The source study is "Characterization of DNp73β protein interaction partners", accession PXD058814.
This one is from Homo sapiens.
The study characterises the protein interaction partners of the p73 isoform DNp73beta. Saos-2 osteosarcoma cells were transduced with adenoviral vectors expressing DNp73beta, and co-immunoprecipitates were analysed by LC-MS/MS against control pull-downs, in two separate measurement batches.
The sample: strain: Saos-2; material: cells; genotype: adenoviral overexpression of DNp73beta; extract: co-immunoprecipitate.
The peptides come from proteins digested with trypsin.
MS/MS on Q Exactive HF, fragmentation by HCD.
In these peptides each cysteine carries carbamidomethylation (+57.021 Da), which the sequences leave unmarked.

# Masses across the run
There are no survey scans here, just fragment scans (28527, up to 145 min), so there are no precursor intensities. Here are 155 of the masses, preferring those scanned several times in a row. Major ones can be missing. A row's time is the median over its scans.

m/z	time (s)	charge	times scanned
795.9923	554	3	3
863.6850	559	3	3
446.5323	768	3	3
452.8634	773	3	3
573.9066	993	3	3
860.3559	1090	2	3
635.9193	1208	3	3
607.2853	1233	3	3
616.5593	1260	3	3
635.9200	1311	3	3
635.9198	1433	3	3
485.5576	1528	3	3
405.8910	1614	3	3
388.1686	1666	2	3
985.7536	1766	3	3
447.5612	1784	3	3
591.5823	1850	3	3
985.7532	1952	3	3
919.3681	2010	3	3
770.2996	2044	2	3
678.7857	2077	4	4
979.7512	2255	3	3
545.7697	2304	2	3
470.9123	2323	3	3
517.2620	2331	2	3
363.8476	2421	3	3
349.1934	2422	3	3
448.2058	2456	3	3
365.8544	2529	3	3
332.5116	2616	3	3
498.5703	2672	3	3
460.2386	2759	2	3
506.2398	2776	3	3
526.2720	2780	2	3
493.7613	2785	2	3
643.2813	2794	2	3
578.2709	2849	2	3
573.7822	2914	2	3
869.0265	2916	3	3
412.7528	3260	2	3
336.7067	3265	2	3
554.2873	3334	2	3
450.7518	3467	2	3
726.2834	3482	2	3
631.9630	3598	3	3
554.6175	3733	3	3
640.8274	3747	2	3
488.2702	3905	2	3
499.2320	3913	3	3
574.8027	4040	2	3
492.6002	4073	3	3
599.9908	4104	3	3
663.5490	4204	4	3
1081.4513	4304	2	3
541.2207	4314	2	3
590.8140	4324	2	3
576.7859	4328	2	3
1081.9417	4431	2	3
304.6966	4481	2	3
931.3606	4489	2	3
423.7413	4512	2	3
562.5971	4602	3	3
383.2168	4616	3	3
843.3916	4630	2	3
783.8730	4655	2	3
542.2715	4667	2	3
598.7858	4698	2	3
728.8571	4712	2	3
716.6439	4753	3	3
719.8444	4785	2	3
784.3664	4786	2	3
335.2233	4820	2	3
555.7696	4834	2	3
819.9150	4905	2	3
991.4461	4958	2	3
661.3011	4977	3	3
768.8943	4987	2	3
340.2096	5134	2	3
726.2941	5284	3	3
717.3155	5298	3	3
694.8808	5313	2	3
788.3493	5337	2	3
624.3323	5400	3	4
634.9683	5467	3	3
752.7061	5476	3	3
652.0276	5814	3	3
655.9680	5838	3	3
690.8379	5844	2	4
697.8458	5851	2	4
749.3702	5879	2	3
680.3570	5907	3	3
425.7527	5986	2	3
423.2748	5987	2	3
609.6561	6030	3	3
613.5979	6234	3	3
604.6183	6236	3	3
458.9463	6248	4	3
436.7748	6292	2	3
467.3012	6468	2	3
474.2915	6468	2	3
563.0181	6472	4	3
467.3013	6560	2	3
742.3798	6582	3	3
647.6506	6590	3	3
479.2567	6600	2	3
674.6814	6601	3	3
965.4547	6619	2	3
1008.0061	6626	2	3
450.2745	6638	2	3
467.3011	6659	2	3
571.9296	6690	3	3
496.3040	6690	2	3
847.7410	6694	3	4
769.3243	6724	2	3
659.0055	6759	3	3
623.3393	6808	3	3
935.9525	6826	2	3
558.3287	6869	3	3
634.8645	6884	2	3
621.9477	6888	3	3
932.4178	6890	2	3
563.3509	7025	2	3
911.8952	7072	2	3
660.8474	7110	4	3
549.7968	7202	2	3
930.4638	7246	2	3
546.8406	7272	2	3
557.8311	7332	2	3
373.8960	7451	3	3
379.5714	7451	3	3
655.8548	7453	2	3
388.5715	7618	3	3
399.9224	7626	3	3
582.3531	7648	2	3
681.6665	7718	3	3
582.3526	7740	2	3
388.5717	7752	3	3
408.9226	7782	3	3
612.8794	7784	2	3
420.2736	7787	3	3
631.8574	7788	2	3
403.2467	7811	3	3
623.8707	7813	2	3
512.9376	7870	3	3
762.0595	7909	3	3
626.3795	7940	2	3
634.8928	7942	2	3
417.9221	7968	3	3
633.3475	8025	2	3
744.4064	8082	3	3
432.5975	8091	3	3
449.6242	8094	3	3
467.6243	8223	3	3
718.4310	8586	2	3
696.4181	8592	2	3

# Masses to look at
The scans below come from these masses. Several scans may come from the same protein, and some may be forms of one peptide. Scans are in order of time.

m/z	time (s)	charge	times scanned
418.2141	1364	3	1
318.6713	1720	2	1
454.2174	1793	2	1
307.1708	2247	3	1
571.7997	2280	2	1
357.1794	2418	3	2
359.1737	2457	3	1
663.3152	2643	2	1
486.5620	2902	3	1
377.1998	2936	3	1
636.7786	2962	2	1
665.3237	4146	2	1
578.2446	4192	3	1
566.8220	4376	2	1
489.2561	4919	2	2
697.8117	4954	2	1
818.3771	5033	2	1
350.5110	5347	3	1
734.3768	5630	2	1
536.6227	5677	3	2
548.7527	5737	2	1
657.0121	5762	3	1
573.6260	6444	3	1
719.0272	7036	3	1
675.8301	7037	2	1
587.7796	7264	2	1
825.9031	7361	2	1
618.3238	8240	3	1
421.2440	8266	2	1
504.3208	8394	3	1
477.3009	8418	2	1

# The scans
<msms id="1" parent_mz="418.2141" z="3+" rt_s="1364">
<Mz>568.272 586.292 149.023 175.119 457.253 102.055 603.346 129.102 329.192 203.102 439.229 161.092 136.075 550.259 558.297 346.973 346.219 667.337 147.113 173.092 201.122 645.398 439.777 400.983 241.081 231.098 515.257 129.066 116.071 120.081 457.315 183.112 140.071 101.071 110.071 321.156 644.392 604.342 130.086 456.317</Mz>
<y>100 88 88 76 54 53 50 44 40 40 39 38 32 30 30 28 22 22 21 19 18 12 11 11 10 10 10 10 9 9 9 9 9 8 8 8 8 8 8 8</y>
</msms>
Identified fragments: y1 175.119 | y3 439.229 | y4 568.272 | y5 667.337 | b3 329.192 | b4 457.253 | b5 586.292 | y2-NH3 321.156 | y4-H2O 550.259 | a5 558.297 | int TA 173.092 | int ET-CO 203.102 | int ET 231.098 | Imm-Q 101.071 | Imm-E 102.055 | Imm-Y 136.075
Ranked matches:
- RTAQEVETYR - confident, 99%
Source protein: Probable ATP-dependent RNA helicase DDX5 (DDX5, P17844)

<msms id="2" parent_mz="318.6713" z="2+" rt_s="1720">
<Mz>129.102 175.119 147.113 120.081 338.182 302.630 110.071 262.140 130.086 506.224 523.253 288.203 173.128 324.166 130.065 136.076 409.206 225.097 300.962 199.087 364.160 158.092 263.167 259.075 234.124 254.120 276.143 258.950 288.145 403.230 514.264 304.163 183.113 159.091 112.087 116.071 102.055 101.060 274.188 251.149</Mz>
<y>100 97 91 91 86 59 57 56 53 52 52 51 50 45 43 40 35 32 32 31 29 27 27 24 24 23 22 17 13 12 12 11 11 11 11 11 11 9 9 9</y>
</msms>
Identified fragments: y3 262.140 | b3 304.163 | a2 129.102 | Imm-F 120.081
Ranked matches:
- VGFATAA - tentative, 60%
Source protein: Gastricsin (PGC, P20142), if the peptide is right

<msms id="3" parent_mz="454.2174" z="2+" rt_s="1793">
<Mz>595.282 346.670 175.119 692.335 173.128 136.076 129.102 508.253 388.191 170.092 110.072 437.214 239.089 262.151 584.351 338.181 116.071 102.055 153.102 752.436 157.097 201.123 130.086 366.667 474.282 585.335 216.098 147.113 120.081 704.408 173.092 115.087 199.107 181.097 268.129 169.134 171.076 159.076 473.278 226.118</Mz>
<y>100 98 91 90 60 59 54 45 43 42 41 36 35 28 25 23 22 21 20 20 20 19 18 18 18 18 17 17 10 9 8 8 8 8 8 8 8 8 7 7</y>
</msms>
Identified fragments: y1 175.119 | y3 437.214 | y4 508.253 | y5 595.282 | y6 692.335 | y6++ 346.670 | b3 216.098 | y7-H2O++ 388.191 | int GT 159.076 | int TP-H2O 181.097 | int TP 199.107 | Imm-F 120.081
Ranked matches:
- GGTPSAFDR - fairly confident, 85%
Source protein: ATP-dependent 6-phosphofructokinase, liver type (PFKL, P17858) (or a close relative)

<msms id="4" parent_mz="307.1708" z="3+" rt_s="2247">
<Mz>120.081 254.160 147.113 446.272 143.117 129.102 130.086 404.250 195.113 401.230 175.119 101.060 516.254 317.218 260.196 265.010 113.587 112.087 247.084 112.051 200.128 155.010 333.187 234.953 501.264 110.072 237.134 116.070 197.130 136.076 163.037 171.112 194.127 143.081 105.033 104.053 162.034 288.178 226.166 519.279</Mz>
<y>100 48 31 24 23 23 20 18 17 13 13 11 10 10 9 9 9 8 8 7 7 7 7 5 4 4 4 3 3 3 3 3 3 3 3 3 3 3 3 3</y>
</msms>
Identified fragments: y1 147.113 | y2 260.196 | y3 317.218 | y4 404.250 | y5 519.279 | b2 254.160 | b3 401.230 | b4 516.254 | y1-H2O 129.102 | y1-NH3 130.086 | y5-H2O 501.264 | b2-NH3 237.134 | a2 226.166 | int GL-CO 143.117 | int GL 171.112 | Imm-R-NH3 112.087 | Imm-F 120.081
Ranked matches:
- RPFDSGLK - confident, 99%
Source protein: Isoform IIa of Prolyl 4-hydroxylase subunit alpha-2 (P4HA2, O15460-2)

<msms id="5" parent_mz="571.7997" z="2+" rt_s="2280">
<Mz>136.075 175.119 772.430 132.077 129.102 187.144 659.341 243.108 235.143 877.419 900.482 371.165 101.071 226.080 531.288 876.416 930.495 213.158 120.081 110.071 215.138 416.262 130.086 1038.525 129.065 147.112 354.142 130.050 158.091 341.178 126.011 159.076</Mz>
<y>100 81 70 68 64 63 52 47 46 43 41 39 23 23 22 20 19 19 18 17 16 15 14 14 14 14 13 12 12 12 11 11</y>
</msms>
Identified fragments: y1 175.119 | y3 416.262 | y4 531.288 | y5 659.341 | y6 772.430 | y7 900.482 | b2 243.108 | b3 371.165 | y1-NH3 158.091 | b2-NH3 226.080 | b3-NH3 354.142 | Imm-Q 101.071
Ranked matches:
- NQQLQDQLR - confident, 99%
Source protein: Kinesin-like protein KIFC1 (KIFC1, Q9BW19)

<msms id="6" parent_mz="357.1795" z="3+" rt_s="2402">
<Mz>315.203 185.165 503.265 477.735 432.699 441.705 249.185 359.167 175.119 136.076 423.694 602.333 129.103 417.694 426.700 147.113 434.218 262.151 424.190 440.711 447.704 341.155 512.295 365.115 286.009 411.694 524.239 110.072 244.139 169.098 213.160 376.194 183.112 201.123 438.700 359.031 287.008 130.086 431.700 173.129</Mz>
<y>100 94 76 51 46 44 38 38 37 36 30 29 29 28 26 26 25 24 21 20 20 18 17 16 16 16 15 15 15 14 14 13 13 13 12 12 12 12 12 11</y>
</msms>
Identified fragments: y1 147.113 | y3++ 183.112 | y7++ 434.218 | y1-H2O 129.103 | y1-NH3 130.086 | y2-NH3 201.123
Ranked matches:
- TTLEMEFAK - fairly confident, 90%
Source protein: Rho GTPase-activating protein 45 (ARHGAP45, Q92619)

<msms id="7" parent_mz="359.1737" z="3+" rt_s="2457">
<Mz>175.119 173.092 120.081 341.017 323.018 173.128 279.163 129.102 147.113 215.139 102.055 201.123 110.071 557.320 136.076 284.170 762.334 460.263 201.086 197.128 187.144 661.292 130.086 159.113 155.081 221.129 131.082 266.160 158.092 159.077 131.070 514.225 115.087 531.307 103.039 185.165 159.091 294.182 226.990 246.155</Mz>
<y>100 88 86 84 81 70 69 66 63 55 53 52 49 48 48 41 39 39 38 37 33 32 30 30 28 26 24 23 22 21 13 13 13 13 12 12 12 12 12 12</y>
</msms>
Identified fragments: y1 147.113 | y2 284.170 | y4 514.225 | y5 661.292 | y6 762.334 | b2 201.086 | y1-H2O 129.102 | y1-NH3 130.086 | y2-H2O 266.160 | a2 173.092 | Imm-E 102.055 | Imm-H 110.071 | Imm-F 120.081
Ranked matches:
- AEITFDDHK - fairly confident, 95%
Source protein: Filamin-B (FLNB, O75369)

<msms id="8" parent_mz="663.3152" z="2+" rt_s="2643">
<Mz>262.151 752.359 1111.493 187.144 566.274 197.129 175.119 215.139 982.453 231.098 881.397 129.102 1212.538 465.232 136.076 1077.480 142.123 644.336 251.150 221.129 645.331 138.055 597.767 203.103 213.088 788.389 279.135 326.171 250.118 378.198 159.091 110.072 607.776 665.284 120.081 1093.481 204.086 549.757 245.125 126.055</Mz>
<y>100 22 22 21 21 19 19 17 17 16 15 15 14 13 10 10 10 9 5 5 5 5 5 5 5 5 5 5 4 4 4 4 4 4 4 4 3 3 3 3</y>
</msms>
Identified fragments: y4 378.198 | y5 465.232 | y6 566.274 | y7 752.359 | y8 881.397 | y9 982.453 | y10 1111.493 | y11 1212.538 | b2 215.139 | y1-H2O 129.102 | y10-H2O 1093.481 | y11-H2O++ 597.767 | b2-H2O 197.129 | b3-H2O 326.171 | a2 187.144 | int TE-CO 203.103 | int TE-H2O 213.088 | int TE 231.098 | Imm-W 159.091
Ranked matches:
- ITETEWTSGSSK - confident, 99%
Source protein: Lamina-associated polypeptide 2, isoforms beta/gamma (TMPO, P42167)

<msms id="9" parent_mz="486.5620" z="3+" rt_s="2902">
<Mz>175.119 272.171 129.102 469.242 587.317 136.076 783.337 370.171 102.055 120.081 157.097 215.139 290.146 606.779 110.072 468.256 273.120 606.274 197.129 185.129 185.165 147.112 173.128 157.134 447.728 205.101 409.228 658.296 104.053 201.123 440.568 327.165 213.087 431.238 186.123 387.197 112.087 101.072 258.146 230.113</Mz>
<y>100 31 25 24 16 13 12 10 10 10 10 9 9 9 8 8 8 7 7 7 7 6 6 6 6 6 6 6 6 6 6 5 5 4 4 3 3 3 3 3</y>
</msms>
Identified fragments: y1 175.119 | y2 272.171 | y3 409.228 | y7 783.337 | b2-H2O 213.087 | a1 102.055 | int TV-CO 173.128 | int IT-H2O 197.129 | int TV 201.123 | int IT 215.139 | Imm-M 104.053 | Imm-H 110.072 | Imm-R-NH3 112.087
Ranked matches:
- ETVITMSGDDHPR - doubtful, 35%
Source protein: Prolow-density lipoprotein receptor-related protein 1 (LRP1, Q07954), if the peptide is right

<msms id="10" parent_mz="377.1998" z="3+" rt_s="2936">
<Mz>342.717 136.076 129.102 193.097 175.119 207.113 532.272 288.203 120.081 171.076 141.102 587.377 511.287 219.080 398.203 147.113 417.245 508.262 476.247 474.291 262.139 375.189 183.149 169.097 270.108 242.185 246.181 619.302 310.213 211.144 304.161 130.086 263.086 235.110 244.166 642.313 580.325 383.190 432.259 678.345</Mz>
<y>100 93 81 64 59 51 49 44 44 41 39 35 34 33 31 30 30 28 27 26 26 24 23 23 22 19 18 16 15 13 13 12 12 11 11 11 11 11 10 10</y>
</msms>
Identified fragments: y1 175.119 | y2 288.203 | y3 417.245 | y4 532.272 | y5 619.302 | b4 398.203 | b5 511.287 | int PGD 270.108 | int PGDL 383.190
Ranked matches:
- KPGDLSDELR - confident, 99%
Source protein: Splicing factor 3B subunit 2 (SF3B2, Q13435)

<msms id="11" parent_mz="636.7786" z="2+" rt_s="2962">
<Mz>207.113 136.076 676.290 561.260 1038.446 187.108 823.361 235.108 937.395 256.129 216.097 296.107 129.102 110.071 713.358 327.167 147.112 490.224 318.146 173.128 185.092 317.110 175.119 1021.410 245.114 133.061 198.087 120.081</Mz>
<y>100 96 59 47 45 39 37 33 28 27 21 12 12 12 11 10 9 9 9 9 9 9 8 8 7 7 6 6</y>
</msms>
Identified fragments: y4 490.224 | y5 561.260 | y6 676.290 | y7 823.361 | y8 937.395 | y9 1038.446 | b2 235.108 | y9-NH3 1021.410 | b3-H2O 318.146 | a2 207.113 | int TN-H2O 198.087 | int TN 216.097 | Imm-F 120.081 | Imm-Y 136.076
Ranked matches:
- AYTNFDAERDA - confident, 99%
Source protein: Annexin A2 (ANXA2, P07355) (or a close relative)

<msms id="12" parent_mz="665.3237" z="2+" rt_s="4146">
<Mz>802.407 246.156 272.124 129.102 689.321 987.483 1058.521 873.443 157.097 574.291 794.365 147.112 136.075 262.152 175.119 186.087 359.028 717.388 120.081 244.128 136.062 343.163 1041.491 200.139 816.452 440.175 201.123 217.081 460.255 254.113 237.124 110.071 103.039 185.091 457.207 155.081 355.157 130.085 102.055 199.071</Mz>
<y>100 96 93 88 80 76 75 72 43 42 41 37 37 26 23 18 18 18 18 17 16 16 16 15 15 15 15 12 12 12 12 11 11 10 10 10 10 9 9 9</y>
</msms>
Identified fragments: y1 175.119 | y2 246.156 | y4 460.255 | y5 574.291 | y6 689.321 | y7 802.407 | y8 873.443 | y9 987.483 | y10 1058.521 | b3 272.124 | b4 343.163 | b5 457.207 | y10-NH3 1041.491 | b3-H2O 254.113 | b5-NH3 440.175 | a3 244.128 | int GV-CO 129.102 | int GV 157.097 | int AN 186.087
Ranked matches:
- DGVANALDNVDAR - confident, 99%
Source protein: Ubiquitin-like modifier-activating enzyme 1 (UBA1, P22314)

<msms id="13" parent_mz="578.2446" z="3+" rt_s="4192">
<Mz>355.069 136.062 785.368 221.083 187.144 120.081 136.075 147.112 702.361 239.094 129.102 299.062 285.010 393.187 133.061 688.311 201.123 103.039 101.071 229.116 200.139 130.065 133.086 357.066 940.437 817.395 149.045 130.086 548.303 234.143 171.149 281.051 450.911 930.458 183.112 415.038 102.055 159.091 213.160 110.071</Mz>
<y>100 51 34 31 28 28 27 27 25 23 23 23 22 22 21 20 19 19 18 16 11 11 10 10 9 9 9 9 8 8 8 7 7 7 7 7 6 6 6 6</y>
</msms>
Identified fragments: nothing assigned
Ranked matches: no confident match

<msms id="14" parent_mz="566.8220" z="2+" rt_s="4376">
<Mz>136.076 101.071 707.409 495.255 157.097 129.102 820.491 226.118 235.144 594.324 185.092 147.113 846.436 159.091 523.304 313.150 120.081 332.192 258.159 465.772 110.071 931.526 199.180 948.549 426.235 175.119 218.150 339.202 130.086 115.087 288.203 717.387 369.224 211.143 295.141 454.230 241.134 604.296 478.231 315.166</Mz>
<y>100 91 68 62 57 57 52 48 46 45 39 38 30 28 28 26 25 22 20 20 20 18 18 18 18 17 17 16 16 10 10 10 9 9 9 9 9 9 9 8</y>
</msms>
Identified fragments: y1 147.113 | y2 218.150 | y3 332.192 | y4 495.255 | y5 594.324 | y6 707.409 | y7 820.491 | y8 948.549 | y9++ 523.304 | b2 185.092 | b3 313.150 | b4 426.235 | y1-H2O 129.102 | y1-NH3 130.086 | y3-NH3 315.166 | y4-NH3 478.231 | y8-NH3 931.526 | b3-H2O 295.141 | a2 157.097 | int PQ 226.118 | int PQL 339.202 | Imm-Q 101.071 | Imm-Y 136.076
Ranked matches:
- SPQLLVYNAK - confident, 99%

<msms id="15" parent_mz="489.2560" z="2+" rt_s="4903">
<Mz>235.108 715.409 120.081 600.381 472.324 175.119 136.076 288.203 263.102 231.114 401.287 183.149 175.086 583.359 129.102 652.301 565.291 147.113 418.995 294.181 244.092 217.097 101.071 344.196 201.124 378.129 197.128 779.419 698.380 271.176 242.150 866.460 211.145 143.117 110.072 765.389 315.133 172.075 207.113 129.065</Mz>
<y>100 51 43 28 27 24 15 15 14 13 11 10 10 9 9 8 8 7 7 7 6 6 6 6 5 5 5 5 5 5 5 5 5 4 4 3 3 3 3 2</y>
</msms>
Identified fragments: y1 175.119 | y2 288.203 | y3 401.287 | y4 472.324 | y5 600.381 | y6 715.409 | b2 263.102 | b3 378.129 | y2-NH3 271.176 | y5-NH3 583.359 | y6-NH3 698.380 | a2 235.108 | int DQ 244.092 | int DQA 315.133 | Imm-Q 101.071 | Imm-F 120.081
Ranked matches:
- DFDQALLR - confident, 99%
Source protein: Stress-70 protein, mitochondrial (HSPA9, P38646)

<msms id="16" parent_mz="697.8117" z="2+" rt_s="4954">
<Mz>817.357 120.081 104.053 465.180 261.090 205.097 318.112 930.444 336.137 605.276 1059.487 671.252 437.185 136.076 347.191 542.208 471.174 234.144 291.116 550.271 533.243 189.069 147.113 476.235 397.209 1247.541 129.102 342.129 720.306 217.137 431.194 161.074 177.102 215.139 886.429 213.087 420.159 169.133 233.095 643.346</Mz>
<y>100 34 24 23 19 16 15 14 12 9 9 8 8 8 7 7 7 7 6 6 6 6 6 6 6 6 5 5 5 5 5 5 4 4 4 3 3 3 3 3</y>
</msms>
Identified fragments: y7 930.444 | y8 1059.487 | y10 1247.541 | b3 336.137 | b4 465.180 | a4 437.185 | int MGE 318.112 | Imm-M 104.053 | Imm-F 120.081
Ranked matches:
- FMGEDLNFHER - leaning, 80%
Source protein: RIB43A-like with coiled-coils protein 2 (RIBC2, Q9H4K1), if the peptide is right

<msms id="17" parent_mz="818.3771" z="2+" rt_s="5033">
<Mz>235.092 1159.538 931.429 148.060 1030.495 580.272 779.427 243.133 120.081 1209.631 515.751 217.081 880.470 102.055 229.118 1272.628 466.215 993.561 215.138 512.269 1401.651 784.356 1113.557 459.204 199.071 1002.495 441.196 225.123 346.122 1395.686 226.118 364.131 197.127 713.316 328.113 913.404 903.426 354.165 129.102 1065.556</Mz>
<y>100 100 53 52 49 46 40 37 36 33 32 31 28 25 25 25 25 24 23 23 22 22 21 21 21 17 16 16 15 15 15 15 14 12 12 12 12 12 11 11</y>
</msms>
Identified fragments: y1 148.060 | y2 235.092 | y3 364.131 | b7 713.316 | b8 784.356 | b9 931.429 | b9++ 466.215 | b10 1030.495 | b10++ 515.751 | b11 1159.538 | b11++ 580.272 | b12 1272.628 | b13 1401.651 | y2-H2O 217.081 | y3-H2O 346.122 | y4-H2O 459.204 | b9-H2O 913.404 | a1 102.055 | a9 903.426 | a10 1002.495 | int EL-CO 215.138 | int EL-H2O 225.123 | int VE 229.118 | int EL 243.133 | Imm-F 120.081
Ranked matches:
- EGRPSGEAFVELESE - confident, 99%
Source protein: Heterogeneous nuclear ribonucleoprotein H (HNRNPH1, P31943) (or a close relative)

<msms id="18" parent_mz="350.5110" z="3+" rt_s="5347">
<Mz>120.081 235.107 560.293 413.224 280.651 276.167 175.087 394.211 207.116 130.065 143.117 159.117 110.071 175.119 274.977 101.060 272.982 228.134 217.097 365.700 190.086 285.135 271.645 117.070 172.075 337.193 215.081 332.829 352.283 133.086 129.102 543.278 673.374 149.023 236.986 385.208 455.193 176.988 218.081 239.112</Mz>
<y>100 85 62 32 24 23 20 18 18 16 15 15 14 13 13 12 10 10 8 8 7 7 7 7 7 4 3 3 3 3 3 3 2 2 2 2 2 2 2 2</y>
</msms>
Identified fragments: y1 175.119 | y2 276.167 | y3 413.224 | y3++ 207.116 | y4 560.293 | y4++ 280.651 | y5 673.374 | y5++ 337.193 | y6++ 365.700 | y7++ 394.211 | y4-H2O++ 271.645 | y7-H2O++ 385.208 | a2 235.107 | int GGI 228.134 | int HT 239.112 | int FH 285.135 | Imm-H 110.071 | Imm-F 120.081
Ranked matches:
- DFGGIFHTR - confident, 99%
Source protein: Protease-associated domain-containing protein 1 (PRADC1, Q9BSG0)

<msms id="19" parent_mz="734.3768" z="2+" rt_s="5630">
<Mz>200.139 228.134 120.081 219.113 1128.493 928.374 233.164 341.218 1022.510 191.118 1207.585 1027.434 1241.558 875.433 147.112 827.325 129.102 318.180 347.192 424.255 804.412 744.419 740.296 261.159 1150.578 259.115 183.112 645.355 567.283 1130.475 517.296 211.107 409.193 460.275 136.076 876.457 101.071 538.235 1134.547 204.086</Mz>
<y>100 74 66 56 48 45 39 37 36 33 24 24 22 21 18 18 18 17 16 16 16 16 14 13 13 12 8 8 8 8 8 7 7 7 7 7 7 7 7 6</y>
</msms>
Identified fragments: y1 147.112 | y3 347.192 | y4 460.275 | y7 804.412 | y9 1022.510 | y10 1150.578 | b2 219.113 | b3 318.180 | y1-H2O 129.102 | y10-NH3++ 567.283 | a2 191.118 | Imm-Q 101.071 | Imm-F 120.081
Ranked matches:
- AFVQFASQEIAEK - leaning, 65%
- AFVQFASQELAEK - doubtful, 35%
Source protein: Heterogeneous nuclear ribonucleoprotein H (HNRNPH1, P31943) (or a close relative)

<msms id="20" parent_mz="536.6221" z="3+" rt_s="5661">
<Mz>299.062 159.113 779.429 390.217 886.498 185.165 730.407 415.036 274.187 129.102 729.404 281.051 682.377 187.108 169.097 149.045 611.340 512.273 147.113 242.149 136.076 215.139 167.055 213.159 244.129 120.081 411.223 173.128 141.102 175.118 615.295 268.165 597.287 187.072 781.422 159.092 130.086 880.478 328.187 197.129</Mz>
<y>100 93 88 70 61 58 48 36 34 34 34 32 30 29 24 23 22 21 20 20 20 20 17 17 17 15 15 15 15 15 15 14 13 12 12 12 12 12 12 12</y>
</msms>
Identified fragments: y1 147.113 | y3 411.223 | y4 512.273 | y5 611.340 | y6 682.377 | y7 779.429 | y7++ 390.217 | y8 880.478 | b2 213.159 | b3 328.187 | b6 615.295 | y1-H2O 129.102 | y1-NH3 130.086 | b6-H2O 597.287 | a2 185.165 | int PAV 268.165 | Imm-Y 136.076
Ranked matches:
- VIDASELTPAVTTYK - confident, 99%
Source protein: Immunoglobulin G-binding protein G (spg, P06654, Streptococcus sp.), a common contaminant

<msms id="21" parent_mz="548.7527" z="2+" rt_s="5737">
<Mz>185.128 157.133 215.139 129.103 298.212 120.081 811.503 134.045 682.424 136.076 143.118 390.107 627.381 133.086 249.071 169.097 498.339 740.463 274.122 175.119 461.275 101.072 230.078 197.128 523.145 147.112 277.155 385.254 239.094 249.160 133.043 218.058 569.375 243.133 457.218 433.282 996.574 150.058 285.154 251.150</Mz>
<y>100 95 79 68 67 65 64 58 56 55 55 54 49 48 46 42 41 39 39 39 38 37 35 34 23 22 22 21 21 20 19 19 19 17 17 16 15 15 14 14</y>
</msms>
Identified fragments: y1 134.045 | y2 249.071 | y5 523.145 | b2 185.128 | b3 298.212 | b4 461.275 | a2 157.133 | a4 433.282 | int GGD 230.078 | int CGGD 390.107 | Imm-C(cam) 133.043 | Imm-Y 136.076
Ranked matches:
- ALLYLCGGDD - fairly confident, 90%
Source protein: Annexin A2 (ANXA2, P07355) (or a close relative)

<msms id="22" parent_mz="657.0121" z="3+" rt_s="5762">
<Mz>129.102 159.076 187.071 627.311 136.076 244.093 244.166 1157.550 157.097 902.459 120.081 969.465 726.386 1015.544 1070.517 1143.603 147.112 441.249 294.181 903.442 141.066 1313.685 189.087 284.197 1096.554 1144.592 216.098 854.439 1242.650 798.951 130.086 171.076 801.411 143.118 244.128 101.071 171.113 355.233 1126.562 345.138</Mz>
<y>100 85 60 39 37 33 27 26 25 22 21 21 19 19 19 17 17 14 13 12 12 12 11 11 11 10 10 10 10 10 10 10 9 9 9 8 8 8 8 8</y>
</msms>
Identified fragments: y1 147.112 | y2 244.166 | y7 801.411 | y8 902.459 | y9 1015.544 | y10 1143.603 | y15++ 798.951 | b2 187.071 | b3 244.093 | y1-H2O 129.102 | y1-NH3 130.086 | y3-NH3 355.233 | y10-NH3 1126.562 | b17-H2O++ 854.439 | b18-NH3++ 903.442 | a2 159.076 | a3 216.098 | int GL-CO 143.118 | int GL 171.113 | int GLL 284.197 | int TDQ 345.138 | Imm-Q 101.071
Ranked matches:
- DAGEGLLAVQITDQEGKPK - confident, 99%
Source protein: Filamin-B (FLNB, O75369)

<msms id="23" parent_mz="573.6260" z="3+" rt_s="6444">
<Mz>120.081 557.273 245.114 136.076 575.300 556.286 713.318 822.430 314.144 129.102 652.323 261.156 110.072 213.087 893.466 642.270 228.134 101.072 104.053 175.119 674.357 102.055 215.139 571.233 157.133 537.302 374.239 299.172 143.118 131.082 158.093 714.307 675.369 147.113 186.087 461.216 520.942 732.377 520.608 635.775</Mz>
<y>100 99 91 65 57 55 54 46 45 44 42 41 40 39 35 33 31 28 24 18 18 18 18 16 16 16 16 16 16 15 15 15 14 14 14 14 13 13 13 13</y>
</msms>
Identified fragments: nothing assigned
Ranked matches: unidentified

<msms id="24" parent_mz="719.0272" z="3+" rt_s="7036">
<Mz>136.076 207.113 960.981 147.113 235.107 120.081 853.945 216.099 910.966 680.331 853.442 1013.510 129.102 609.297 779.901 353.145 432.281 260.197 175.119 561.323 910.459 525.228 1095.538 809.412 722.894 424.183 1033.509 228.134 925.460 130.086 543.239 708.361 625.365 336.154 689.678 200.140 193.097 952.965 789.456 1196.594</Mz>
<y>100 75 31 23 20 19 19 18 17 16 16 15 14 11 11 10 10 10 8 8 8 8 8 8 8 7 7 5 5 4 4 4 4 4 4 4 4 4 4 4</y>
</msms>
Identified fragments: y1 147.113 | y2 260.197 | y4 432.281 | y5 561.323 | y14++ 779.901 | y15++ 853.442 | y16++ 910.459 | y17++ 960.981 | b2 235.107 | b3 336.154 | y1-H2O 129.102 | y1-NH3 130.086 | y18-H2O++ 1033.509 | a2 207.113 | int LN-CO 200.140 | int TN 216.099 | int LN 228.134 | Imm-F 120.081 | Imm-Y 136.076 | y15++ M+1 853.945 | y16++ M+1 910.966
Ranked matches:
- AYTNFDAERDALNIETAIK - fairly confident, 90%
Source protein: Annexin A2 (ANXA2, P07355) (or a close relative)

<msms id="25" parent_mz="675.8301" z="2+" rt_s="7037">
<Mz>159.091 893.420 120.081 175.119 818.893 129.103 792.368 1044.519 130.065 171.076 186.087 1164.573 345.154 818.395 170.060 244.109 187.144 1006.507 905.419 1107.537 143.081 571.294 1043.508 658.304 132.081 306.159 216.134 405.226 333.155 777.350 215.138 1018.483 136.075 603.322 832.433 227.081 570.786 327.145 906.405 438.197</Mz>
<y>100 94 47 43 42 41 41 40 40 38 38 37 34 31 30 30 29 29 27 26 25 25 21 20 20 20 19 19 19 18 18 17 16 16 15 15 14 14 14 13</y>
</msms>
Identified fragments: y1 175.119 | y6 777.350 | y7 905.419 | y8 1018.483 | b2 186.087 | b3 333.155 | b9-H2O 1043.508 | Imm-F 120.081
Ranked matches:
- ANFLQNMIEDR - leaning, 65%
Source protein: Protein transport protein Sec24A (SEC24A, O95486), if the peptide is right

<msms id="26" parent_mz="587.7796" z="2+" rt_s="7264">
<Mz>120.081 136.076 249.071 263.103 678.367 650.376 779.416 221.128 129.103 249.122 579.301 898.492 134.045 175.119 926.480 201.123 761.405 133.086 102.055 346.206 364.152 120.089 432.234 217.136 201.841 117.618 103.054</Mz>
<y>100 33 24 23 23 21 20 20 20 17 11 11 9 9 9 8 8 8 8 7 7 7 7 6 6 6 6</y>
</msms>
Identified fragments: y1 134.045 | y2 249.071 | b4 432.234 | b5 579.301 | b6 678.367 | b7 779.416 | b8 926.480 | b7-H2O 761.405 | a6 650.376 | a8 898.492 | int VT 201.123 | int TF-CO 221.128 | int TF 249.122 | int FD 263.103 | int TFD 364.152 | Imm-F 120.081
Ranked matches:
- RGFAFVTFDD - confident, 99%
Source protein: Heterogeneous nuclear ribonucleoprotein A1 (HNRNPA1, P09651) (or a close relative)

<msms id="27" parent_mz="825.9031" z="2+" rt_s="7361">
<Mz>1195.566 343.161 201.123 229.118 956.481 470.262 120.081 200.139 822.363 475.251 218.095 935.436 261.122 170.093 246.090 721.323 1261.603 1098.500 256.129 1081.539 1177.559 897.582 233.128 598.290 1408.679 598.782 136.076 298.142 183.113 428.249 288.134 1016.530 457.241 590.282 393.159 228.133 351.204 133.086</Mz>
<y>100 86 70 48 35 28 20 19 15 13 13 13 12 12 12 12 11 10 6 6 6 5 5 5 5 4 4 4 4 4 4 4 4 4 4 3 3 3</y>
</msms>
Identified fragments: y5 475.251 | y6 590.282 | y7 721.323 | y8 822.363 | y9 935.436 | y10 1098.500 | y11 1195.566 | y11++ 598.290 | b2 229.118 | b3 343.161 | y5-H2O 457.241 | y11-H2O 1177.559 | a2 201.123 | int IN-CO 200.139 | int IN 228.133 | int PY-CO 233.128 | int PY 261.122 | Imm-Y 136.076
Ranked matches:
- DINLPYLTMDSSGPK - confident, 99%
Source protein: Stress-70 protein, mitochondrial (HSPA9, P38646)

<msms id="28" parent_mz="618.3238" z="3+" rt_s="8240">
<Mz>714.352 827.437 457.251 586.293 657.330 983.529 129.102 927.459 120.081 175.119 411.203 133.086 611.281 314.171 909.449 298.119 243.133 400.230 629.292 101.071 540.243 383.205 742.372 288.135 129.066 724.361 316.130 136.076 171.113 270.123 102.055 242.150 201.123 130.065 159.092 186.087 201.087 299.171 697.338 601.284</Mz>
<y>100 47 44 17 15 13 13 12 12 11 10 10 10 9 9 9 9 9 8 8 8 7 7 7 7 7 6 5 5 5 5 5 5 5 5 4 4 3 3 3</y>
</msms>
Identified fragments: y1 175.119 | y7 927.459 | b7 827.437 | y7-H2O 909.449 | Imm-F 120.081 | Imm-Y 136.076
Ranked matches:
- KTFISYSVTFKDNFR - tentative, 45%
Source protein: Ferroptosis suppressor protein 1 (AIFM2, Q9BRQ8), if the peptide is right

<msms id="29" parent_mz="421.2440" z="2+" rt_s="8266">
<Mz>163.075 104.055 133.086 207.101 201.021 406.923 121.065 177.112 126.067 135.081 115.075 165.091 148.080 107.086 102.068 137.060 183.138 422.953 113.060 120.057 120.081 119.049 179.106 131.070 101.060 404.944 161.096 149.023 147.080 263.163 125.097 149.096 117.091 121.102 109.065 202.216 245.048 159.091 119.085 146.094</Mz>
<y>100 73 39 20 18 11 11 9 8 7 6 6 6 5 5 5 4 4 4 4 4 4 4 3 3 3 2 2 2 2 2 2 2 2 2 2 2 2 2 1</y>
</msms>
Identified fragments: nothing assigned
Ranked matches: unidentified

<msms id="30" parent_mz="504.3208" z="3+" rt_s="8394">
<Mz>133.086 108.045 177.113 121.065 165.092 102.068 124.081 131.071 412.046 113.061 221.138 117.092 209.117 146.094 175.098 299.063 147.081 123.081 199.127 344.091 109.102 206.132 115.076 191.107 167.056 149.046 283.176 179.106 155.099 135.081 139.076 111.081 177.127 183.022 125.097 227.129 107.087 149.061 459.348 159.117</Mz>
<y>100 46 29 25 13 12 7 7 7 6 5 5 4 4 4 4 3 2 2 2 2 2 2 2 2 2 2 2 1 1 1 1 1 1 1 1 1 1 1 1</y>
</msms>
Identified fragments: nothing assigned
Ranked matches: no reliable match

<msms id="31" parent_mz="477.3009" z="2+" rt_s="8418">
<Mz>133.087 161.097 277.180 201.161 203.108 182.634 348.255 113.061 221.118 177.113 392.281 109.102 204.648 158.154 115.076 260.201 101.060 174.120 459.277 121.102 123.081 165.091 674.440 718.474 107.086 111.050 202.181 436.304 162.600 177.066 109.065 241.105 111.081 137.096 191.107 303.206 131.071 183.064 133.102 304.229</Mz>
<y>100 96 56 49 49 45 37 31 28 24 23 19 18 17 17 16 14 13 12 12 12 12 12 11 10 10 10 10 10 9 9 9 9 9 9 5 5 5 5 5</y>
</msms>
Identified fragments: nothing assigned
Ranked matches: no confident match

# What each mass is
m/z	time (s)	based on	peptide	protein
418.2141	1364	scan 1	RTAQEVETYR	DDX5
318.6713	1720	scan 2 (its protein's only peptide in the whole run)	VGFATAA (uncertain)	PGC, if the peptide is right (rests on one peptide)
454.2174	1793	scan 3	GGTPSAFDR	PFKL (or a close relative)
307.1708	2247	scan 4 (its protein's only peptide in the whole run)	RPFDSGLK	P4HA2 (rests on one peptide)
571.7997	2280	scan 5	NQQLQDQLR	KIFC1
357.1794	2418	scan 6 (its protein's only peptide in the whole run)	TTLEMEFAK	ARHGAP45 (rests on one peptide)
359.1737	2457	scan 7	AEITFDDHK	FLNB
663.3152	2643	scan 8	ITETEWTSGSSK	TMPO
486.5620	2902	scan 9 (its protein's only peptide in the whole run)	ETVITMSGDDHPR (only a guess)	LRP1, if the peptide is right (rests on one peptide)
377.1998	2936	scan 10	KPGDLSDELR	SF3B2
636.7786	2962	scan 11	AYTNFDAERDA	ANXA2 (or a close relative)
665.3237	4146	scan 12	DGVANALDNVDAR	UBA1
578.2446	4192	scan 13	unknown	-
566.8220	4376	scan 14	SPQLLVYNAK	-
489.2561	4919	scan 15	DFDQALLR	HSPA9
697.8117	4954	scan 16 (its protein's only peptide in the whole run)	FMGEDLNFHER (uncertain)	RIBC2, if the peptide is right (rests on one peptide)
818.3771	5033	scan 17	EGRPSGEAFVELESE	HNRNPH1 (or a close relative)
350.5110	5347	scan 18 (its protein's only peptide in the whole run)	DFGGIFHTR	PRADC1 (rests on one peptide)
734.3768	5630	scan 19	AFVQFASQEIAEK (I or L uncertain)	HNRNPH1 (or a close relative)
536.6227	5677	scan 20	VIDASELTPAVTTYK	spg of Streptococcus sp., a contaminant
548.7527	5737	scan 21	ALLYLCGGDD	ANXA2 (or a close relative)
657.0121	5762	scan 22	DAGEGLLAVQITDQEGKPK	FLNB
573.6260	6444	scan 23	unknown	-
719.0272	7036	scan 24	AYTNFDAERDALNIETAIK	ANXA2 (or a close relative)
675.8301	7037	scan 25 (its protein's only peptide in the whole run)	ANFLQNMIEDR (uncertain)	SEC24A, if the peptide is right (rests on one peptide)
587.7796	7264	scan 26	RGFAFVTFDD	HNRNPA1 (or a close relative)
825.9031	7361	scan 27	DINLPYLTMDSSGPK	HSPA9
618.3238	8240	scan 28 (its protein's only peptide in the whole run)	KTFISYSVTFKDNFR (only a guess)	AIFM2, if the peptide is right (rests on one peptide)
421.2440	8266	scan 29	unknown	-
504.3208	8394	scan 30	unknown	-
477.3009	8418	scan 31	unknown	-

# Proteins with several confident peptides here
- Scans 7 and 22: 2 peptides of Filamin-B (FLNB, O75369). These scans cover residues 1546-1564 and 2236-2244 of its 2602 residues.
- Scans 11, 21 and 24: 3 peptides of Annexin A2 (ANXA2, P07355). These scans cover residues 29-47 and 330-339 of its 339 residues. Each could also come from a close relative.
- Scans 15 and 27: 2 peptides of Stress-70 protein, mitochondrial (HSPA9, P38646). These scans cover residues 277-284 and 326-340 of its 679 residues.
- Scans 17 and 19: 2 peptides of Heterogeneous nuclear ribonucleoprotein H (HNRNPH1, P31943). These scans cover residues 50-64 and 155-167 of its 449 residues. Each could also come from a close relative.